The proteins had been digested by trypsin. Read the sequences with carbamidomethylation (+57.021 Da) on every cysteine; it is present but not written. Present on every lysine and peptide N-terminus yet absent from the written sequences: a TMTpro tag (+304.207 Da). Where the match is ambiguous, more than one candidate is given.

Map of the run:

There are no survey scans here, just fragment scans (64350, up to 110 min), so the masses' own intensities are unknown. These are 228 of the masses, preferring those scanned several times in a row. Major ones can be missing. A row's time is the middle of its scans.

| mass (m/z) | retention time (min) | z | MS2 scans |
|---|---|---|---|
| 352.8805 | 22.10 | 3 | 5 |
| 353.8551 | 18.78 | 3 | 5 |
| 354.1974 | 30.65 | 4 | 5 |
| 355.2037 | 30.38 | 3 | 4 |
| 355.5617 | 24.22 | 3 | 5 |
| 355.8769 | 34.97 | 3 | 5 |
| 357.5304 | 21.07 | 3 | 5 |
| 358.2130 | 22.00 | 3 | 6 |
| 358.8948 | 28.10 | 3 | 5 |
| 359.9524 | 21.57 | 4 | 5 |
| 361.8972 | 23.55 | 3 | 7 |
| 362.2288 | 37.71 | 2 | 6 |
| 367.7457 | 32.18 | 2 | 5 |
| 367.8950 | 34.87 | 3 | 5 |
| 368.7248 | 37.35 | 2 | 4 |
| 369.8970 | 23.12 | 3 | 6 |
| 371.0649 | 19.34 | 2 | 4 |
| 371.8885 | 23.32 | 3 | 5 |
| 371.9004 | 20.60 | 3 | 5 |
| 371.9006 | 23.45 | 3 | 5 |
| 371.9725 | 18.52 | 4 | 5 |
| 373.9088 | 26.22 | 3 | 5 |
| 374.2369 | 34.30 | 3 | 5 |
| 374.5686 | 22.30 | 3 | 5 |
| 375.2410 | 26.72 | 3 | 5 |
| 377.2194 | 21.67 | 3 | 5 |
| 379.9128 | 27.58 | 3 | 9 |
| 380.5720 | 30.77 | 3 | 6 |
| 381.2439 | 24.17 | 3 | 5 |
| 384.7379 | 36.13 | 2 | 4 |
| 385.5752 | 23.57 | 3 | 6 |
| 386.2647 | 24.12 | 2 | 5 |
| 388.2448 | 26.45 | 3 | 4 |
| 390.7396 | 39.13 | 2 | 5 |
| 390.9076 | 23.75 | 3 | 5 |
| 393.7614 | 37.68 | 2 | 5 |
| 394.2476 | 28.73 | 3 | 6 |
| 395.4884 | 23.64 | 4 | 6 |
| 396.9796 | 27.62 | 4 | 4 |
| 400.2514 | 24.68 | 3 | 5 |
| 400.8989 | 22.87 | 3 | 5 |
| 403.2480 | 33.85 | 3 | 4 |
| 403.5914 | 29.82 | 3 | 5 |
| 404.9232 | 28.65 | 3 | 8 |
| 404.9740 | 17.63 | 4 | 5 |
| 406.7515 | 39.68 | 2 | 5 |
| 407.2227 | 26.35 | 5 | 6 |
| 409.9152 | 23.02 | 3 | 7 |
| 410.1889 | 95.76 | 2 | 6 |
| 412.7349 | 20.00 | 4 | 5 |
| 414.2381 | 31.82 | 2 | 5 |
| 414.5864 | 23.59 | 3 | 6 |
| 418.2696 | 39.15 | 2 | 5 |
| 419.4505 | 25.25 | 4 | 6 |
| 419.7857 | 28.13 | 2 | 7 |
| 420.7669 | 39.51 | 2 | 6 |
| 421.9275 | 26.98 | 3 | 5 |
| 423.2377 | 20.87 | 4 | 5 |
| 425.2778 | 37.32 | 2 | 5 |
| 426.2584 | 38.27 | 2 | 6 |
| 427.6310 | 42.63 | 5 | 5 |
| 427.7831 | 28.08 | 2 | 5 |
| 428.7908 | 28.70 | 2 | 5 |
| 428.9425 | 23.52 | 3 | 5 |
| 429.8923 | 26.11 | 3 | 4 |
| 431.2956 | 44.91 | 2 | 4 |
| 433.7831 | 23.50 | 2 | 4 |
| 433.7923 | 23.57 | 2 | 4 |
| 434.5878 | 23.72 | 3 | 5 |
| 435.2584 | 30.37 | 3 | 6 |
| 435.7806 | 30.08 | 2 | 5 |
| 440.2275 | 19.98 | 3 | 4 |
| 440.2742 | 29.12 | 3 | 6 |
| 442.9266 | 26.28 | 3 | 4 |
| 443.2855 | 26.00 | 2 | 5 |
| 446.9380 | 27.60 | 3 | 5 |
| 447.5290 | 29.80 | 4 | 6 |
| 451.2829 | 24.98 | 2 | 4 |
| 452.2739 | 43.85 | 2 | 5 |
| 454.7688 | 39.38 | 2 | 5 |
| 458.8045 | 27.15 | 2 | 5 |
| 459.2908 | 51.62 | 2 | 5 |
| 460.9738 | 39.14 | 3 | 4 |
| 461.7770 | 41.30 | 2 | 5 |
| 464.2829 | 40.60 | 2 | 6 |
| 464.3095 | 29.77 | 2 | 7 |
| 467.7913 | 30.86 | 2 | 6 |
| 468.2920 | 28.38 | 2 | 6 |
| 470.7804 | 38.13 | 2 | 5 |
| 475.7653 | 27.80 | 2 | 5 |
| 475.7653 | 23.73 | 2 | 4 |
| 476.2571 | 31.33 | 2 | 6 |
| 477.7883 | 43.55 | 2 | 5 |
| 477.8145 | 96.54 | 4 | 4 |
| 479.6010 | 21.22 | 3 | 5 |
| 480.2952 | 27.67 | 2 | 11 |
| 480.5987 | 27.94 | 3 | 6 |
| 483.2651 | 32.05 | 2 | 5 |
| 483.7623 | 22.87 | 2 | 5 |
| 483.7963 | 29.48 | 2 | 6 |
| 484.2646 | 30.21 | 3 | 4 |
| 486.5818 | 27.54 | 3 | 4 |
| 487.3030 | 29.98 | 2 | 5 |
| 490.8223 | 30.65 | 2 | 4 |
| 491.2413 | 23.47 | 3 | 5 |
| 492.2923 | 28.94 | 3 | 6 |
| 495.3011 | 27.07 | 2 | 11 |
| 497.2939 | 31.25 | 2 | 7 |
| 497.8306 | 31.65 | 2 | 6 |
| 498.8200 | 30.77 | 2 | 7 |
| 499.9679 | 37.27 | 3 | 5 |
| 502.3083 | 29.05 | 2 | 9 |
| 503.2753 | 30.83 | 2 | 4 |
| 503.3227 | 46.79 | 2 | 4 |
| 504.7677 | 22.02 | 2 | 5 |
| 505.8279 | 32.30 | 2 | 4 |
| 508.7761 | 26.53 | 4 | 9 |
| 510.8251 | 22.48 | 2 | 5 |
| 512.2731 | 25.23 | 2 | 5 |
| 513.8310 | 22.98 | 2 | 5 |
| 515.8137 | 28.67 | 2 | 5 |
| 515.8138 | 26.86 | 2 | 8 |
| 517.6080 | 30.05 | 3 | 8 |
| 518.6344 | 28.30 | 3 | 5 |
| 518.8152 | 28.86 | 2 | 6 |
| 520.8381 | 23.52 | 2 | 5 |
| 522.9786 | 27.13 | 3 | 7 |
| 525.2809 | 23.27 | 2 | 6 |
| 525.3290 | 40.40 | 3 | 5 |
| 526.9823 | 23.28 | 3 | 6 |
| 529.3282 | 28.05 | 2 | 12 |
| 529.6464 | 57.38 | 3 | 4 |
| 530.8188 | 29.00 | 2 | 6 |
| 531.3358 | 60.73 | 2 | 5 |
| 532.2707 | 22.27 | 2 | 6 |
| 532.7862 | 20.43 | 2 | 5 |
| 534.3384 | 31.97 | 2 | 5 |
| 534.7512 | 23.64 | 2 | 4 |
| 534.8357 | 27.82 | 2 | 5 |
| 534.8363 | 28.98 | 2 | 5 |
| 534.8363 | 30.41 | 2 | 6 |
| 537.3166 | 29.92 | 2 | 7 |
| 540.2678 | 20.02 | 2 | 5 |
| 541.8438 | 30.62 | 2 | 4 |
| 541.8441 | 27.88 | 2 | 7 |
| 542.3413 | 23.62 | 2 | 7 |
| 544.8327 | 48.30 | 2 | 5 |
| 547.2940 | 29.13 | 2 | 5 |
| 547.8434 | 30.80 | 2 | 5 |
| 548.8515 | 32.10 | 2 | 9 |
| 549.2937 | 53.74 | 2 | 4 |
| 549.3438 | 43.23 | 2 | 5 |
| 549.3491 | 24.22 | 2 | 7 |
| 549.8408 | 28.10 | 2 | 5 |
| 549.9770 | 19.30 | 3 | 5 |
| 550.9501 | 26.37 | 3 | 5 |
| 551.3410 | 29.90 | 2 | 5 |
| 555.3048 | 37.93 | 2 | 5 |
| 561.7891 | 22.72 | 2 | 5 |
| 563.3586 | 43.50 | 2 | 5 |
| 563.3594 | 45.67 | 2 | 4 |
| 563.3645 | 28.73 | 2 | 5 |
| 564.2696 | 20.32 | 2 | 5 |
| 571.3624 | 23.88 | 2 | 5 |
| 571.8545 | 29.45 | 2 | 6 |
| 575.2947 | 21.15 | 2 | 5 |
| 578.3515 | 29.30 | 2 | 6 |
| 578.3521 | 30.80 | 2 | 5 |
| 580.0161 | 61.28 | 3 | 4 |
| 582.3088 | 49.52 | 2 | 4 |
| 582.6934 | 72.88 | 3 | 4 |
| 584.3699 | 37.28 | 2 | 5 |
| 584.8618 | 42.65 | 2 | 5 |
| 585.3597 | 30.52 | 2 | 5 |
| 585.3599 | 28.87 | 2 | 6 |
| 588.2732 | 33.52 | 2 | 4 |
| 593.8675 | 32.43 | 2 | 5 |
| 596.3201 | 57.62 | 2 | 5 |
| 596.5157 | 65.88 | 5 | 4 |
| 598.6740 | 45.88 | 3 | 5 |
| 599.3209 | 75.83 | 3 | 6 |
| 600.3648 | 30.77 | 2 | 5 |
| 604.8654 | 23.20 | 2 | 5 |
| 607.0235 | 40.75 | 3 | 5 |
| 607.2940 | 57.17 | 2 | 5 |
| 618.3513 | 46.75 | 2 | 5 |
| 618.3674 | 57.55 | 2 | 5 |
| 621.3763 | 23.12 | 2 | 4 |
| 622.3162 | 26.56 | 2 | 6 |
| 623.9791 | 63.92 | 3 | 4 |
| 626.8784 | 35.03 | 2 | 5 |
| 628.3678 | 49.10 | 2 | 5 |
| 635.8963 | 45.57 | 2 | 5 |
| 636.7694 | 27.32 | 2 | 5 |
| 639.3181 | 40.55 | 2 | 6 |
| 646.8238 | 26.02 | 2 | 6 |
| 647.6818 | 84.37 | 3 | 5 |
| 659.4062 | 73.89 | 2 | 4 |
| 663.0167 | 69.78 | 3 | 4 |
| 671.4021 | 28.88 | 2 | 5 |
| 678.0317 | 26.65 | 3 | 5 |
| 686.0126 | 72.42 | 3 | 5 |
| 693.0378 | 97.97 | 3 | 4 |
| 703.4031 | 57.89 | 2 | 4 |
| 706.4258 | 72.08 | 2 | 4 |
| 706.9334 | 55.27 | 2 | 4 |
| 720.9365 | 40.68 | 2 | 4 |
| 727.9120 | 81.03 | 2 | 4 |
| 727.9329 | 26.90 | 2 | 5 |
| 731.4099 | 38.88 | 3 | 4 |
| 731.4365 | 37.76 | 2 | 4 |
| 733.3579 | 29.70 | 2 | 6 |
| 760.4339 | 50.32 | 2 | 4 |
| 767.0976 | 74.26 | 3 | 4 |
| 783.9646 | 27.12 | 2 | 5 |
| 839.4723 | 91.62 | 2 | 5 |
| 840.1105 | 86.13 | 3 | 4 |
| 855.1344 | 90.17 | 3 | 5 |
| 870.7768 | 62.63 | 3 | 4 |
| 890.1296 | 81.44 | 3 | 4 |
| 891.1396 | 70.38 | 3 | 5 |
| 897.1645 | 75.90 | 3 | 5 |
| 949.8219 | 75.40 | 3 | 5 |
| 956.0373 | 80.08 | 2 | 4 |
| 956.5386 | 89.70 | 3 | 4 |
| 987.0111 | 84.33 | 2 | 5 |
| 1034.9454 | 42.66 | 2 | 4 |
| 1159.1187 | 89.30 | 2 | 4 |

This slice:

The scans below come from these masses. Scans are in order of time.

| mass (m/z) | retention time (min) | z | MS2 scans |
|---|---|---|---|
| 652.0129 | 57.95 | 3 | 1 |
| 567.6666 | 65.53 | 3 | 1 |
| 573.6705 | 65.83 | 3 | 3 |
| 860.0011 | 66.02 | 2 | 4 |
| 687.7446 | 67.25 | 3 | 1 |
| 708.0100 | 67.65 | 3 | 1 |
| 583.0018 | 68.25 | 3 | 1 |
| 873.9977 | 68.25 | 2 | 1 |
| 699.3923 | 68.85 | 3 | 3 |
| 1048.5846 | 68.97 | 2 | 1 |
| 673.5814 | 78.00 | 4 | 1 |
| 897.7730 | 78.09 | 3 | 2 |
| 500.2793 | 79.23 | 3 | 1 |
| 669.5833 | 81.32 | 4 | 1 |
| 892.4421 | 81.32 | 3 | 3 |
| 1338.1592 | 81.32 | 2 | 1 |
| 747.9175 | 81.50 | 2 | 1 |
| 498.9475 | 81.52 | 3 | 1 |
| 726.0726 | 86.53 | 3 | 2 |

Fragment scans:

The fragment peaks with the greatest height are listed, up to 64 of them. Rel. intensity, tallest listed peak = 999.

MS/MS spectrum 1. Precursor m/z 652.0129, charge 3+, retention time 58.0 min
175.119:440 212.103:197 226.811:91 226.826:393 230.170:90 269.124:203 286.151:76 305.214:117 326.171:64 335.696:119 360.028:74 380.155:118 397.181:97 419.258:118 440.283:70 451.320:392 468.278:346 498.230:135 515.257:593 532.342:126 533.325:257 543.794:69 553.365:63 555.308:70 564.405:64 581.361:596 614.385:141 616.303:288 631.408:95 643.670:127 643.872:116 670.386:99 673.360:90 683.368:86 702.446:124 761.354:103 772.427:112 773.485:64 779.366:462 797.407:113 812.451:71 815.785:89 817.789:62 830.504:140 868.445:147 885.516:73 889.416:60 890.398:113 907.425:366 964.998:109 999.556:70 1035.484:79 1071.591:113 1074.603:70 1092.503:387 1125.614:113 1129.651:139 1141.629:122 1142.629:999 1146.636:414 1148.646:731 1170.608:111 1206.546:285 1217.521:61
Peak identities:
* 305.214 = whole tag
* 440.283 = a1
* 451.320 = y1
* 468.278 = b1
* 543.794 = y6++
* 555.308 = b2
* 614.385 = y2
* 683.368 = b3
* 797.407 = b4
* 812.451 = y4-CH4SO
* 868.445 = b5
Top hit: YSQNAPLDM(ox)YK - 0.90
Looks chimeric with: NIVAAGLADR/2 at m/z 652.39, with y1 175.119, b2 532.342, b3 631.408, y7 673.360, b4 702.446, y8 772.427, b5 773.485, b6 830.504, y9 885.516, b9 1129.651

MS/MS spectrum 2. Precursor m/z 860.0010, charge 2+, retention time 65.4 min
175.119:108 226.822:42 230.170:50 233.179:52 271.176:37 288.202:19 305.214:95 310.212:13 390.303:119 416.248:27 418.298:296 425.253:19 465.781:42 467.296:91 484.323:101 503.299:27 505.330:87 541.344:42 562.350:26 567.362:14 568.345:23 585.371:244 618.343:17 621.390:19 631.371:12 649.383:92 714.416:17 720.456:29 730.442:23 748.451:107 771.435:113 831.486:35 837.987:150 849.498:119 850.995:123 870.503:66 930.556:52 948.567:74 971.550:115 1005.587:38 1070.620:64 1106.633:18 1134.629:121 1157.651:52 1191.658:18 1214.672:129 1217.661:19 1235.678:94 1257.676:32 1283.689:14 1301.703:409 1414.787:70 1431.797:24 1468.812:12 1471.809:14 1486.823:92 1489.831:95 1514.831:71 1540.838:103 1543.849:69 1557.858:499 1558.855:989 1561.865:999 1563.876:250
Peak identities:
* 175.119 = y1
* 271.176 = y2-NH3
* 288.202 = y2
* 305.214 = whole tag
* 310.212 = internal PVI
* 390.303 = a1
* 418.298 = b1
* 467.296 = y4-NH3
* 484.323 = y4
* 505.330 = b2
* 562.350 = b3
* 567.362 = y5-H2O
* 568.345 = y5-NH3
* 585.371 = y5
* 621.390 = a4
* 631.371 = b4-H2O
* 649.383 = b4
* 714.416 = y6
* 720.456 = a5
* 730.442 = b5-H2O
* 748.451 = b5
* 771.435 = y7
* 831.486 = b6-H2O
* 849.498 = b6
* 850.995 = prec-H2O++
* 870.503 = y8
* 930.556 = b7-H2O
* 948.567 = b7
* 971.550 = y9
* 1005.587 = b8
* 1070.620 = y10
* 1106.633 = a9
* 1134.629 = b9
* 1157.651 = y11
* 1214.672 = y12
* 1217.661 = b10-H2O
* 1235.678 = b10
* 1283.689 = y13-H2O
* 1301.703 = y13
* 1431.797 = b12
Top hit: LSGSVTVGETPVIR - 0.99

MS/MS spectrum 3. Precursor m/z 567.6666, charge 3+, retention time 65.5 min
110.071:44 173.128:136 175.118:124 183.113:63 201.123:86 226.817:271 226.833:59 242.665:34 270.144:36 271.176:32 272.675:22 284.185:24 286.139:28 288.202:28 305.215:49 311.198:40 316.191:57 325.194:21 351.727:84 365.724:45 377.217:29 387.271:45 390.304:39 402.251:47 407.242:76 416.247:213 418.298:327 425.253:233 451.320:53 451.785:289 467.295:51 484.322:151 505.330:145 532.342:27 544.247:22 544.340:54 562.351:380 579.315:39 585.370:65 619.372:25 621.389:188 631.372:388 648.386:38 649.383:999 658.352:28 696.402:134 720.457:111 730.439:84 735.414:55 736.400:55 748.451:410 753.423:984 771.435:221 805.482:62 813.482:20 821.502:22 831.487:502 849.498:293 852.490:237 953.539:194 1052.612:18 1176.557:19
Compared with scan 2, this peptide measures about 18.01 Da lighter. The peaks in common include scan 2's b3, b4, b5, b6, y1, y2, y4 and y5. Moved by the same mass: that scan's y6 to 696.402, y7 to 753.423, y8 to 852.490, y9 to 953.539, y10 to 1052.612.
Peak identities:
* 173.128 = internal VT-CO
* 175.118 = y1
* 183.113 = internal VT-H2O
* 201.123 = internal VT
* 242.665 = y4++
* 271.176 = y2-NH3
* 284.185 = y5-H2O++
* 288.202 = y2
* 305.215 = whole tag
* 377.217 = y7++
* 387.271 = y3
* 390.304 = a1
* 418.298 = b1
* 467.295 = y4-NH3
* 484.322 = y4
* 505.330 = b2
* 544.340 = b3-H2O
* 562.351 = b3
* 585.370 = y5
* 621.389 = a4
* 631.372 = b4-H2O
* 649.383 = b4
* 696.402 = y6
* 720.457 = a5
* 730.439 = b5-H2O
* 735.414 = y7-H2O
* 736.400 = y7-NH3
* 748.451 = b5
* 753.423 = y7
* 821.502 = a6
* 831.487 = b6-H2O
* 849.498 = b6
* 852.490 = y8
* 953.539 = y9
* 1052.612 = y10
Top hit: LSGSVTVGE(-h2o)TPVIR - 0.80; else LSGSVTVGET(-h2o)PVIR - 0.10

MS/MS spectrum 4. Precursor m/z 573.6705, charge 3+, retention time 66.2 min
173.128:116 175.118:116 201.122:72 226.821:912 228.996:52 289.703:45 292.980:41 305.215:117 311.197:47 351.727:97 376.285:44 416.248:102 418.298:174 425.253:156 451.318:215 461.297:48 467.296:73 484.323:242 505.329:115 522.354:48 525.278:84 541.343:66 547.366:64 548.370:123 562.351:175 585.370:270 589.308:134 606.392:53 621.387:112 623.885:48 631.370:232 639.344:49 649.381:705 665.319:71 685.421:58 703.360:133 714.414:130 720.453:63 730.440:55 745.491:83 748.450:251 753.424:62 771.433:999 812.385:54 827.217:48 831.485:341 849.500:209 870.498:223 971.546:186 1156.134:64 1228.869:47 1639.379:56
Same neutral mass as scan 2, in a different charge state. The peaks in common include scan 2's b6, y1, y4, y5, y6, y7, y8 and y9.
Peak identities:
* 173.128 = internal VT-CO
* 175.118 = y1
* 201.122 = internal VT
* 305.215 = whole tag
* 418.298 = b1
* 467.296 = y4-NH3
* 484.323 = y4
* 505.329 = b2
* 562.351 = b3
* 585.370 = y5
* 621.387 = a4
* 631.370 = b4-H2O
* 649.381 = b4
* 714.414 = y6
* 720.453 = a5
* 730.440 = b5-H2O
* 748.450 = b5
* 753.424 = y7-H2O
* 771.433 = y7
* 831.485 = b6-H2O
* 849.500 = b6
* 870.498 = y8
* 971.546 = y9
Top hit: LSGSVTVGETPVIR - 0.99

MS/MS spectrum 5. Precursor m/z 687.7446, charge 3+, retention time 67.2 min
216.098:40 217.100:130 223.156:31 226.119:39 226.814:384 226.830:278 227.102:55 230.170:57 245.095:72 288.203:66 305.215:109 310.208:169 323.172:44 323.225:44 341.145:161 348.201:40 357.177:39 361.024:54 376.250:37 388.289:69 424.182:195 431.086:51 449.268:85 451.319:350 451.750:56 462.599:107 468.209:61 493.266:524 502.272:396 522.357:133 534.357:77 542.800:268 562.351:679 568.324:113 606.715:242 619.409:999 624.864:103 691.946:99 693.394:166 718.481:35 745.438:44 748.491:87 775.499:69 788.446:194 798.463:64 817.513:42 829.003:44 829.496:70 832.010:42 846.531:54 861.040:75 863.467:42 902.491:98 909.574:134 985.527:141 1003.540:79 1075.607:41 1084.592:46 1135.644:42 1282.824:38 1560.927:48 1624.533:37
Peak identities:
* 216.098 = internal NT
* 227.102 = internal PE
* 305.215 = whole tag
* 310.208 = y3++
* 341.145 = internal PEN
* 449.268 = b2
* 451.319 = y1
* 522.357 = y2
* 534.357 = a3
* 562.351 = b3
* 619.409 = y3
* 693.394 = y11-NH3++
* 718.481 = y4
* 775.499 = y5
* 788.446 = b5
* 798.463 = y13-NH3++
* 846.531 = y6
* 902.491 = b6
* 985.527 = b7-H2O
* 1003.540 = b7
* 1084.592 = b8-H2O
Top hit: GSIPENTVIAGVPAK - 0.99

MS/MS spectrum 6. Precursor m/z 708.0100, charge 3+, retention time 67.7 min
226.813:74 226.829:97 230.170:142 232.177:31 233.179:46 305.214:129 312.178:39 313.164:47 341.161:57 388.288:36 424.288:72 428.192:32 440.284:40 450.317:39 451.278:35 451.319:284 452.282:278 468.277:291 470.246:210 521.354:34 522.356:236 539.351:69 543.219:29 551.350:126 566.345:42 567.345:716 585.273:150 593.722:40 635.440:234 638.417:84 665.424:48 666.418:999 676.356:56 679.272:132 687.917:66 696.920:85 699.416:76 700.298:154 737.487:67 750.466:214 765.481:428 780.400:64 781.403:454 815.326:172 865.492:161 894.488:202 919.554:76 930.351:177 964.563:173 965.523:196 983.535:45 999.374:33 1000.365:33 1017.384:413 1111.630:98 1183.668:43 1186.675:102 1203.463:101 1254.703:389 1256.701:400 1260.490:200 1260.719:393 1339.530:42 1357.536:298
Peak identities:
* 305.214 = whole tag
* 312.178 = y2
* 341.161 = internal PGW
* 428.192 = internal PGWS
* 440.284 = a1
* 468.277 = b1
* 470.246 = y4
* 539.351 = a2
* 543.219 = internal PGWSD
* 567.345 = b2
* 585.273 = y5
* 593.722 = y10-NH3++
* 638.417 = a3
* 666.418 = b3
* 679.272 = y12++
* 700.298 = y6
* 737.487 = a4
* 765.481 = b4
* 815.326 = y7
* 919.554 = b6
* 930.351 = y8
* 999.374 = y9-H2O
* 1000.365 = y9-NH3
* 1017.384 = y9
* 1203.463 = y10
* 1260.490 = y11
* 1339.530 = y12-H2O
* 1357.536 = y12
Top hit: YVVVPGWSDDDDSAHR - 0.99
Looks chimeric with: FVDDIAK/2 at m/z 708.42, with y1 451.319, y2 522.356, b2 551.350, y3 635.440, y4 750.466, b4 781.403, y5 865.492, b5 894.488, y6 964.563, b6 965.523

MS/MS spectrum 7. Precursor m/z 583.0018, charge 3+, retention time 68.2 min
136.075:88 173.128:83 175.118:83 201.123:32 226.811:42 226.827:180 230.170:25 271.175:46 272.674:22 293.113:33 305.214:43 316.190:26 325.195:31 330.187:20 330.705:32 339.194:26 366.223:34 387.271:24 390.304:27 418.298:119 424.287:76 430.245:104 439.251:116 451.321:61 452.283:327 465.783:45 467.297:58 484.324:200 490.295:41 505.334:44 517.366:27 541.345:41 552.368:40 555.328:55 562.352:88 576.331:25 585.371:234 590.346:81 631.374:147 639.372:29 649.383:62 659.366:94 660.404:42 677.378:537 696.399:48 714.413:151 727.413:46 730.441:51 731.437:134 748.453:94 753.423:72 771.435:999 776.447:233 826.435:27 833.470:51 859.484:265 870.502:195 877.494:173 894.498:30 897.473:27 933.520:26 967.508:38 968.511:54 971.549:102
Against scan 4, this peptide measures about 27.99 Da heavier. Shared peaks include scan 4's b3, y1, y4, y5, y6, y7, y8 and y9. Moved by the same mass: that scan's b4 to 677.378, b5 to 776.447, b6 to 877.494.
Peak identities:
* 173.128 = internal VT-CO
* 175.118 = y1
* 201.123 = internal VT
* 271.175 = y2-NH3
* 305.214 = whole tag
* 387.271 = y3
* 390.304 = a1
* 418.298 = b1
* 467.297 = y4-NH3
* 484.324 = y4
* 505.334 = b2
* 562.352 = b3
* 585.371 = y5
* 649.383 = a4
* 659.366 = b4-H2O
* 677.378 = b4
* 696.399 = y6-H2O
* 714.413 = y6
* 748.453 = a5
* 753.423 = y7-H2O
* 771.435 = y7
* 776.447 = b5
* 859.484 = b6-H2O
* 870.502 = y8
* 877.494 = b6
* 971.549 = y9
Top hit: LSGS(fo)VTVGETPVIR - 0.65; else LSGSVT(fo)VGETPVIR - 0.15; else LS(fo)GSVTVGETPVIR - 0.05

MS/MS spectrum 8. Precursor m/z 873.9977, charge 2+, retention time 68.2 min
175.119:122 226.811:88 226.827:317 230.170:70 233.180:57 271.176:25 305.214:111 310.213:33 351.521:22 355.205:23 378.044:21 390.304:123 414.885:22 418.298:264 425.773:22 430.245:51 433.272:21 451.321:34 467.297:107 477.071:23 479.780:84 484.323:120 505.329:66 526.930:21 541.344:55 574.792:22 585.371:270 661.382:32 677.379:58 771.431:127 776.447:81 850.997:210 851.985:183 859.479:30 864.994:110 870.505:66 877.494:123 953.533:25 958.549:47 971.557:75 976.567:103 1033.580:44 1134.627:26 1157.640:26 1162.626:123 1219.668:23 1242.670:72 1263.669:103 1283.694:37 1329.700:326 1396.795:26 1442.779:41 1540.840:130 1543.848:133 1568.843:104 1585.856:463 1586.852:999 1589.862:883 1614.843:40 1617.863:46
Compared with scan 4, this peptide measures about 27.99 Da heavier. Shared peaks include that scan's b1, b2, y1, y4, y5, y7, y8 and y9. Shifted by that mass: that scan's b4 to 677.379, b5 to 776.447, b6 to 877.494.
Peak identities:
* 175.119 = y1
* 271.176 = y2-NH3
* 305.214 = whole tag
* 310.213 = internal PVI
* 390.304 = a1
* 418.298 = b1
* 467.297 = y4-NH3
* 484.323 = y4
* 505.329 = b2
* 585.371 = y5
* 677.379 = b4
* 771.431 = y7
* 776.447 = b5
* 859.479 = b6-H2O
* 864.994 = prec-H2O++
* 870.505 = y8
* 877.494 = b6
* 953.533 = y9-H2O
* 958.549 = b7-H2O
* 971.557 = y9
* 976.567 = b7
* 1033.580 = b8
* 1134.627 = a9
* 1162.626 = b9
* 1242.670 = y12
* 1263.669 = b10
* 1329.700 = y13
Top hit: LSGS(fo)VTVGETPVIR - 0.80

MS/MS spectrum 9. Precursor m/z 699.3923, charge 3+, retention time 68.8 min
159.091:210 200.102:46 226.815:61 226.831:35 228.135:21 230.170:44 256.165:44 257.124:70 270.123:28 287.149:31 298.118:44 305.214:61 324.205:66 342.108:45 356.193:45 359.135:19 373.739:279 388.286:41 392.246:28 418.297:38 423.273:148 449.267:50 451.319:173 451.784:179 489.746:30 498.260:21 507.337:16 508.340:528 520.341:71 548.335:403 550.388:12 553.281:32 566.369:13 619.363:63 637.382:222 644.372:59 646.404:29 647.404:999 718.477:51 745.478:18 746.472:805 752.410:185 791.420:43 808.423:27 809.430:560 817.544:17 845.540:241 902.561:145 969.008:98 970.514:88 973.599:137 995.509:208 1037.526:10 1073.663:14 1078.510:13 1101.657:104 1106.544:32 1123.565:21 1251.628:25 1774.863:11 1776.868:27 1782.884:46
Peak identities:
* 159.091 = W immonium
* 200.102 = internal AQ
* 228.135 = internal VGA
* 256.165 = internal GVV
* 257.124 = internal GAQ
* 305.214 = whole tag
* 356.193 = internal VGAQ
* 359.135 = internal WGD
* 392.246 = b1
* 449.267 = b2
* 451.319 = y1
* 489.746 = y6-NH3++
* 498.260 = y6++
* 508.340 = y2
* 520.341 = a3
* 548.335 = b3
* 553.281 = y7-H2O++
* 637.382 = y3
* 647.404 = b4
* 718.477 = a5
* 746.472 = b5
* 752.410 = y4
* 791.420 = y5-H2O
* 809.430 = y5
* 817.544 = a6
* 845.540 = b6
* 902.561 = b7
* 973.599 = b8
* 995.509 = y6
* 1073.663 = a9
* 1101.657 = b9
* 1106.544 = y7-NH3
* 1123.565 = y7
* 1251.628 = y9
Top hit: SGVVVVGAQWGDEGK - 0.99

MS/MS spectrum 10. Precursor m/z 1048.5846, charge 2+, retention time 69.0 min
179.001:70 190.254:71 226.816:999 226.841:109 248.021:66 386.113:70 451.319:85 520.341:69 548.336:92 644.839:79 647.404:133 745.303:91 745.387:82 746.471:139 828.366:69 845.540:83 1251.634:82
Same neutral mass as scan 9, at another charge and at about the same time. The peaks in common include that scan's b3, b4, b5, b6, y1 and y9.
Peak identities:
* 451.319 = y1
* 520.341 = a3
* 548.336 = b3
* 647.404 = b4
* 746.471 = b5
* 845.540 = b6
* 1251.634 = y9
Top hit: SGVVVVGAQWGDEGK - 0.90

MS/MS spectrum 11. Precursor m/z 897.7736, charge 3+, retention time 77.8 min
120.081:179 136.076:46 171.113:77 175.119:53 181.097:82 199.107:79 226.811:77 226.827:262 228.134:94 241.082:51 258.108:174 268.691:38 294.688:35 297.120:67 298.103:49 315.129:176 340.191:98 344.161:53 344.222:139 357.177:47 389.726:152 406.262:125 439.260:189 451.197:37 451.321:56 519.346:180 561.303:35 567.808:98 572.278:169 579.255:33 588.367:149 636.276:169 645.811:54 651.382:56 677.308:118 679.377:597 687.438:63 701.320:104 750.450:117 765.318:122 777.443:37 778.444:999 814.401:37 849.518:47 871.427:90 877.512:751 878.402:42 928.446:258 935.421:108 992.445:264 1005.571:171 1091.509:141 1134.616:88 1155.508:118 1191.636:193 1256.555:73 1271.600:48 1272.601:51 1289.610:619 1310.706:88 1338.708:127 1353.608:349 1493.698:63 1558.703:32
Peak identities:
* 120.081 = F immonium
* 136.076 = Y immonium
* 171.113 = internal GL
* 175.119 = y1
* 181.097 = internal PT-H2O
* 199.107 = internal PT
* 228.134 = internal VQ
* 258.108 = internal QE
* 297.120 = internal QEG-H2O
* 315.129 = internal QEG
* 357.177 = internal VQE
* 406.262 = b1
* 451.197 = y3
* 519.346 = b2
* 572.278 = y6-CH4SO
* 579.255 = y5
* 636.276 = y6
* 651.382 = a3
* 677.308 = y13++
* 679.377 = b3
* 701.320 = y7-CH4SO
* 750.450 = a4
* 765.318 = y7
* 778.444 = b4
* 814.401 = y8-CH4SO
* 849.518 = a5
* 871.427 = y9-CH4SO
* 877.512 = b5
* 878.402 = y8
* 928.446 = y10-CH4SO
* 935.421 = y9
* 992.445 = y10
* 1005.571 = b6
* 1091.509 = y11-CH4SO
* 1134.616 = b7
* 1155.508 = y11
* 1191.636 = b8
* 1256.555 = y12
* 1289.610 = y13-CH4SO
* 1310.706 = a9
* 1338.708 = b9
* 1353.608 = y13
* 1493.698 = y15-CH4SO
Top hit: TLCVVQEGFPTYGGLEGGAM(ox)ER - 0.99

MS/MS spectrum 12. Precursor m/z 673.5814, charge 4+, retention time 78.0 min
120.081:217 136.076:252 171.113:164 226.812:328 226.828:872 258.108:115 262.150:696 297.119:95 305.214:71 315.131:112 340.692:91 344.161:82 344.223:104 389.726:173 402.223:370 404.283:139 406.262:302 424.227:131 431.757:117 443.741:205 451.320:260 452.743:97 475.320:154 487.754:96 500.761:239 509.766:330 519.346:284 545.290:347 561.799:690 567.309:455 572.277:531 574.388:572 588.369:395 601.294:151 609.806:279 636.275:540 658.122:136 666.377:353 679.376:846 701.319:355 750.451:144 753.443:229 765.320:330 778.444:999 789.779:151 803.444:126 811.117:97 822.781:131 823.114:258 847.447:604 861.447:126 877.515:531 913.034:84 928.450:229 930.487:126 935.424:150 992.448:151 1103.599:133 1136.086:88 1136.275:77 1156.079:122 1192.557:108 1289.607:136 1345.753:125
Same neutral mass as scan 11, in a different charge state and at about the same time. Shared peaks include scan 11's b2, b3, b4, b5, y6, y7, y9 and y10.
Peak identities:
* 120.081 = F immonium
* 136.076 = Y immonium
* 297.119 = internal QEG-H2O
* 305.214 = whole tag
* 315.131 = internal QEG
* 406.262 = b1
* 519.346 = b2
* 572.277 = y6-CH4SO
* 636.275 = y6
* 679.376 = b3
* 701.319 = y7-CH4SO
* 750.451 = a4
* 765.320 = y7
* 778.444 = b4
* 877.515 = b5
* 928.450 = y10-CH4SO
* 935.424 = y9
* 992.448 = y10
* 1192.557 = y12-CH4SO
* 1289.607 = y13-CH4SO
Top hit: TLCVVQEGFPTYGGLEGGAM(ox)ER - 0.90

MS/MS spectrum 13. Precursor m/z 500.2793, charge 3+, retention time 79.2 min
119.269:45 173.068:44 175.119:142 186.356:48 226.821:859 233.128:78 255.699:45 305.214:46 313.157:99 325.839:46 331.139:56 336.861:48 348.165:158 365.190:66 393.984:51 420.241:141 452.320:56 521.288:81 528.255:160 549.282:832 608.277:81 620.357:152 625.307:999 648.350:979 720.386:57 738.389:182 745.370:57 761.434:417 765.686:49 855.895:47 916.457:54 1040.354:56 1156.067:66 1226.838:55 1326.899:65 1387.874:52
Peak identities:
* 175.119 = y1
* 305.214 = whole tag
* 313.157 = y4++
* 348.165 = y2-NH3
* 365.190 = y2
* 420.241 = b1
* 521.288 = a2
* 528.255 = y3
* 549.282 = b2
* 608.277 = y4-NH3
* 620.357 = a3
* 625.307 = y4
* 648.350 = b3
* 738.389 = y5
* 761.434 = b4
Top hit: DEVILPYW(kyn)R - 0.90

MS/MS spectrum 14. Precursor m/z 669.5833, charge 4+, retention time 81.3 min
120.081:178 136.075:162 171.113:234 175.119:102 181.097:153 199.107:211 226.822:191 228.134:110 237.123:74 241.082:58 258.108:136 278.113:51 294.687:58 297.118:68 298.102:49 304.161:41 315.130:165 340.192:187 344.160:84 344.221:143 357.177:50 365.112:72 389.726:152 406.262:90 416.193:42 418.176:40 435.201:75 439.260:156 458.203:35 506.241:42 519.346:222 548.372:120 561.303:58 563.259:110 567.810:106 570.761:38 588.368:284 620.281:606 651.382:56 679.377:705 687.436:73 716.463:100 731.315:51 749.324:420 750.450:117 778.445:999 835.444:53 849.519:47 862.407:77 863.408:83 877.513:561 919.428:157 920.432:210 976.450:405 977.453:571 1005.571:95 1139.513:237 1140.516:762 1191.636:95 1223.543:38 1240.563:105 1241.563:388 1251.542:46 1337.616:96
Relative to scan 12, the neutral mass is about 15.99 Da lighter. Shared peaks include scan 12's b1, b2, b3, b4 and b5. Moved by the same mass: that scan's y6 to 620.281, y7 to 749.324, y9 to 919.428, y10 to 976.450.
Peak identities:
* 120.081 = F immonium
* 136.075 = Y immonium
* 171.113 = internal GL
* 175.119 = y1
* 181.097 = internal PT-H2O
* 199.107 = internal PT
* 228.134 = internal VQ
* 258.108 = internal QE
* 278.113 = internal YGG
* 297.118 = internal QEG-H2O
* 304.161 = y2
* 315.130 = internal QEG
* 357.177 = internal VQE
* 406.262 = b1
* 418.176 = y3-NH3
* 435.201 = y3
* 506.241 = y4
* 519.346 = b2
* 563.259 = y5
* 620.281 = y6
* 651.382 = a3
* 679.377 = b3
* 731.315 = y7-H2O
* 749.324 = y7
* 750.450 = a4
* 778.445 = b4
* 849.519 = a5
* 862.407 = y8
* 863.408 = y8 iso1
* 877.513 = b5
* 919.428 = y9
* 976.450 = y10
* 1005.571 = b6
* 1139.513 = y11
* 1191.636 = b8
* 1223.543 = y12-NH3
* 1240.563 = y12
* 1337.616 = y13
Top hit: TLCVVQEGFPTYGGLEGGAMER - 0.99

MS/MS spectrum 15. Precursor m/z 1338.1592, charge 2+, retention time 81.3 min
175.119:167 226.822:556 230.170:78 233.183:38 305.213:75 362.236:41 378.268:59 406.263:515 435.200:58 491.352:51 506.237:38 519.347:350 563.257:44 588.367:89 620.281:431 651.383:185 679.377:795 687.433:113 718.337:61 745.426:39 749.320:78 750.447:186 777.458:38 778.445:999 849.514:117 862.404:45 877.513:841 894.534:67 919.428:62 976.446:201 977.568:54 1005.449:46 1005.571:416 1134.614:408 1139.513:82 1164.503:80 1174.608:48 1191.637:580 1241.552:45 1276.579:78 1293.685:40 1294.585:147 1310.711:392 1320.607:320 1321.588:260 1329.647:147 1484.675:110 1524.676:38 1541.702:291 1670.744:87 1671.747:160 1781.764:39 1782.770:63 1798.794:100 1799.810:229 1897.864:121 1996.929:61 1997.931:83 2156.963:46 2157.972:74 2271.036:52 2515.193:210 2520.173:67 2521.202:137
The same neutral mass as scan 14, at another charge and at about the same time. Recurring here: scan 14's y4, y5, y6, y7, y8, y9, y10 and y11.
Peak identities:
* 175.119 = y1
* 305.213 = whole tag
* 378.268 = a1
* 406.263 = b1
* 435.200 = y3
* 491.352 = a2
* 506.237 = y4
* 519.347 = b2
* 563.257 = y5
* 620.281 = y6
* 651.383 = a3
* 679.377 = b3
* 749.320 = y7
* 750.447 = a4
* 778.445 = b4
* 849.514 = a5
* 862.404 = y8
* 877.513 = b5
* 919.428 = y9
* 976.446 = y10
* 1005.571 = b6
* 1134.614 = b7
* 1139.513 = y11
* 1174.608 = b8-NH3
* 1191.637 = b8
* 1320.607 = y13-NH3
* 1329.647 = prec-NH3++
* 1484.675 = y14
* 1524.676 = y15-NH3
* 1541.702 = y15
* 1670.744 = y16
* 1671.747 = y16 iso1
* 1781.764 = y17-NH3
* 1782.770 = y17-NH3 iso1
* 1798.794 = y17
* 1897.864 = y18
* 1996.929 = y19
* 1997.931 = y19 iso1
* 2156.963 = y20
* 2157.972 = y20 iso1
Top hit: TLCVVQEGFPTYGGLEGGAMER - 0.99

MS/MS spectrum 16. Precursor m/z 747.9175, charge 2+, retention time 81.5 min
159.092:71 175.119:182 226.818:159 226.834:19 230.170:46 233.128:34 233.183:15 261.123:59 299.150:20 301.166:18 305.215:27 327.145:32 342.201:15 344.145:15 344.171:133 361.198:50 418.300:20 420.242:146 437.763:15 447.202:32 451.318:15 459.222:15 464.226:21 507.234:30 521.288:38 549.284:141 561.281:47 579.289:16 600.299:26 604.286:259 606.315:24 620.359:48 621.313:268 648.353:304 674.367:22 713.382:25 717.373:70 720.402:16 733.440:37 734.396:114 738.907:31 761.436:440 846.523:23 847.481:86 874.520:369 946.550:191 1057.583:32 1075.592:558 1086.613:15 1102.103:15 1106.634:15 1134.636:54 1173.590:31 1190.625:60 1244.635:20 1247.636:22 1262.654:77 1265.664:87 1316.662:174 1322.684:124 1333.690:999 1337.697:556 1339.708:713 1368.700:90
Relative to scan 13, this peptide measures about 4.00 Da lighter. Recurring here: that scan's b1, b2, b3, b4 and y1. Moved by the same mass: that scan's y2 to 361.198, y4 to 621.313, y5 to 734.396.
Peak identities:
* 159.092 = W immonium
* 175.119 = y1
* 233.128 = internal PY-CO
* 261.123 = internal PY
* 305.215 = whole tag
* 342.201 = internal EVI
* 344.171 = y2-NH3
* 361.198 = y2
* 420.242 = b1
* 447.202 = internal PYW
* 507.234 = y3-NH3
* 521.288 = a2
* 549.284 = b2
* 604.286 = y4-NH3
* 620.359 = a3
* 621.313 = y4
* 648.353 = b3
* 717.373 = y5-NH3
* 733.440 = a4
* 734.396 = y5
* 738.907 = prec-H2O++
* 761.436 = b4
* 846.523 = a5
* 847.481 = y6
* 874.520 = b5
* 946.550 = y7
* 1057.583 = y8-H2O
* 1075.592 = y8
* 1106.634 = a7
* 1134.636 = b7
Top hit: DEVILPYWR - 0.99

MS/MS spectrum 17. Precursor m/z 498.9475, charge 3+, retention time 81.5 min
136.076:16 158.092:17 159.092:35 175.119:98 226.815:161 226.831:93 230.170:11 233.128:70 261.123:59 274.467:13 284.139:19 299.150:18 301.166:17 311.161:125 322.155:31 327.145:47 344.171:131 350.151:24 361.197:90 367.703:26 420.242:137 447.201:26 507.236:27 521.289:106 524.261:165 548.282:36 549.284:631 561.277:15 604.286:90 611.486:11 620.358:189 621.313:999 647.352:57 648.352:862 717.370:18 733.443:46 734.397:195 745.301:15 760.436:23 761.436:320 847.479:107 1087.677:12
The same neutral mass as scan 16, at another charge and at about the same time. Recurring here: scan 16's b2, b3, b4, y1, y2, y4, y5 and y6.
Peak identities:
* 136.076 = Y immonium
* 158.092 = y1-NH3
* 159.092 = W immonium
* 175.119 = y1
* 233.128 = internal PY-CO
* 261.123 = internal PY
* 311.161 = y4++
* 322.155 = internal YW-CO
* 344.171 = y2-NH3
* 350.151 = internal YW
* 361.197 = y2
* 367.703 = y5++
* 420.242 = b1
* 447.201 = internal PYW
* 507.236 = y3-NH3
* 521.289 = a2
* 524.261 = y3
* 549.284 = b2
* 604.286 = y4-NH3
* 620.358 = a3
* 621.313 = y4
* 648.352 = b3
* 717.370 = y5-NH3
* 733.443 = a4
* 734.397 = y5
* 761.436 = b4
* 847.479 = y6
Top hit: DEVILPYWR - 0.99

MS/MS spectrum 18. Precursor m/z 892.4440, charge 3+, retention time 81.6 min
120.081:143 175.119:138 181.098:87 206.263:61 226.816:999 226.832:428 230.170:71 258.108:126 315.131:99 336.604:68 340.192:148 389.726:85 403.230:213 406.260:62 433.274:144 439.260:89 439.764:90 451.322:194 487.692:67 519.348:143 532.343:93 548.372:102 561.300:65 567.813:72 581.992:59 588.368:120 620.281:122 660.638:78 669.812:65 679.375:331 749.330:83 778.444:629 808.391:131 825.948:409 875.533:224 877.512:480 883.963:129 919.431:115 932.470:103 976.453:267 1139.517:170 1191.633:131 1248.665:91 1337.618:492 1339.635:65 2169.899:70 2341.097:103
The same neutral mass as scan 14, at another charge and at about the same time. Shared peaks include scan 14's b8, y1, y6, y7, y9, y10, y11 and y13.
Peak identities:
* 120.081 = F immonium
* 175.119 = y1
* 258.108 = internal QE
* 315.131 = internal QEG
* 406.260 = b1
* 519.348 = b2
* 620.281 = y6
* 679.375 = b3
* 749.330 = y7
* 778.444 = b4
* 877.512 = b5
* 919.431 = y9
* 976.453 = y10
* 1139.517 = y11
* 1191.633 = b8
* 1337.618 = y13
Top hit: TLCVVQEGFPTYGGLEGGAMER - 0.99

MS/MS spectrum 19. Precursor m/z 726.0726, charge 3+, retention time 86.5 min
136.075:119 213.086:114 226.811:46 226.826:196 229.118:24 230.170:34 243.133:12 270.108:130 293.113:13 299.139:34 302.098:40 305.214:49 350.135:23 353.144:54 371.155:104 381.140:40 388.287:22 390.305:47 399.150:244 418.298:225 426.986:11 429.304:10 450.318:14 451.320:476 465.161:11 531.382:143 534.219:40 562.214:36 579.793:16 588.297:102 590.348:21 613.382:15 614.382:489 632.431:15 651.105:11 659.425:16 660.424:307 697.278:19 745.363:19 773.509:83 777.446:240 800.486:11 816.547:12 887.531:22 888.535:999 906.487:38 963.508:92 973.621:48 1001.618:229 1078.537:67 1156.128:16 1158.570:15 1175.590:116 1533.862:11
Peak identities:
* 136.075 = Y immonium
* 213.086 = internal PD
* 229.118 = internal LD
* 243.133 = internal LE
* 270.108 = internal PDG
* 293.113 = internal EY
* 302.098 = internal DGE
* 305.214 = whole tag
* 350.135 = internal GEY
* 390.305 = a1
* 399.150 = internal PDGE
* 418.298 = b1
* 451.320 = y1
* 465.161 = internal DGEY
* 531.382 = b2
* 562.214 = internal PDGEY
* 588.297 = y7++
* 614.382 = y2
* 632.431 = a3
* 660.424 = b3
* 773.509 = b4
* 777.446 = y3
* 888.535 = b5
* 906.487 = y4
* 963.508 = y5
* 973.621 = a6
* 1001.618 = b6
* 1078.537 = y6
* 1158.570 = y7-NH3
* 1175.590 = y7
Top hit: ILELDIPDGEYYK - 0.99

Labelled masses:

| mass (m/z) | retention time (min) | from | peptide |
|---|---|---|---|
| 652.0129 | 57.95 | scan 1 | YSQNAPLDM(ox)YK |
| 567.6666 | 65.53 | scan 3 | LSGSVTVGE(-h2o)TPVIR (site uncertain) |
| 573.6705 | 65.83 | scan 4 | LSGSVTVGETPVIR |
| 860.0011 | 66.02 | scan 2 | LSGSVTVGETPVIR |
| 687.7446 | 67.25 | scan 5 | GSIPENTVIAGVPAK |
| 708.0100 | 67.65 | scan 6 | YVVVPGWSDDDDSAHR |
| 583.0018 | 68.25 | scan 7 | LSGS(fo)VTVGETPVIR (site uncertain) |
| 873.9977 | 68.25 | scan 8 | LSGS(fo)VTVGETPVIR (uncertain) |
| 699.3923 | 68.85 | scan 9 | SGVVVVGAQWGDEGK |
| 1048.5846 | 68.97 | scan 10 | SGVVVVGAQWGDEGK |
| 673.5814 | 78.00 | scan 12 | TLCVVQEGFPTYGGLEGGAM(ox)ER |
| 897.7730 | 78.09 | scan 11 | TLCVVQEGFPTYGGLEGGAM(ox)ER |
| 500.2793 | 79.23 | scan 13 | DEVILPYW(kyn)R |
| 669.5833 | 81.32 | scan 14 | TLCVVQEGFPTYGGLEGGAMER |
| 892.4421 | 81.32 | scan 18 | TLCVVQEGFPTYGGLEGGAMER |
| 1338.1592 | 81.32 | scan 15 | TLCVVQEGFPTYGGLEGGAMER |
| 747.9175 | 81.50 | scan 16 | DEVILPYWR |
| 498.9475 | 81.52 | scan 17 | DEVILPYWR |
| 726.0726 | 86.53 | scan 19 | ILELDIPDGEYYK |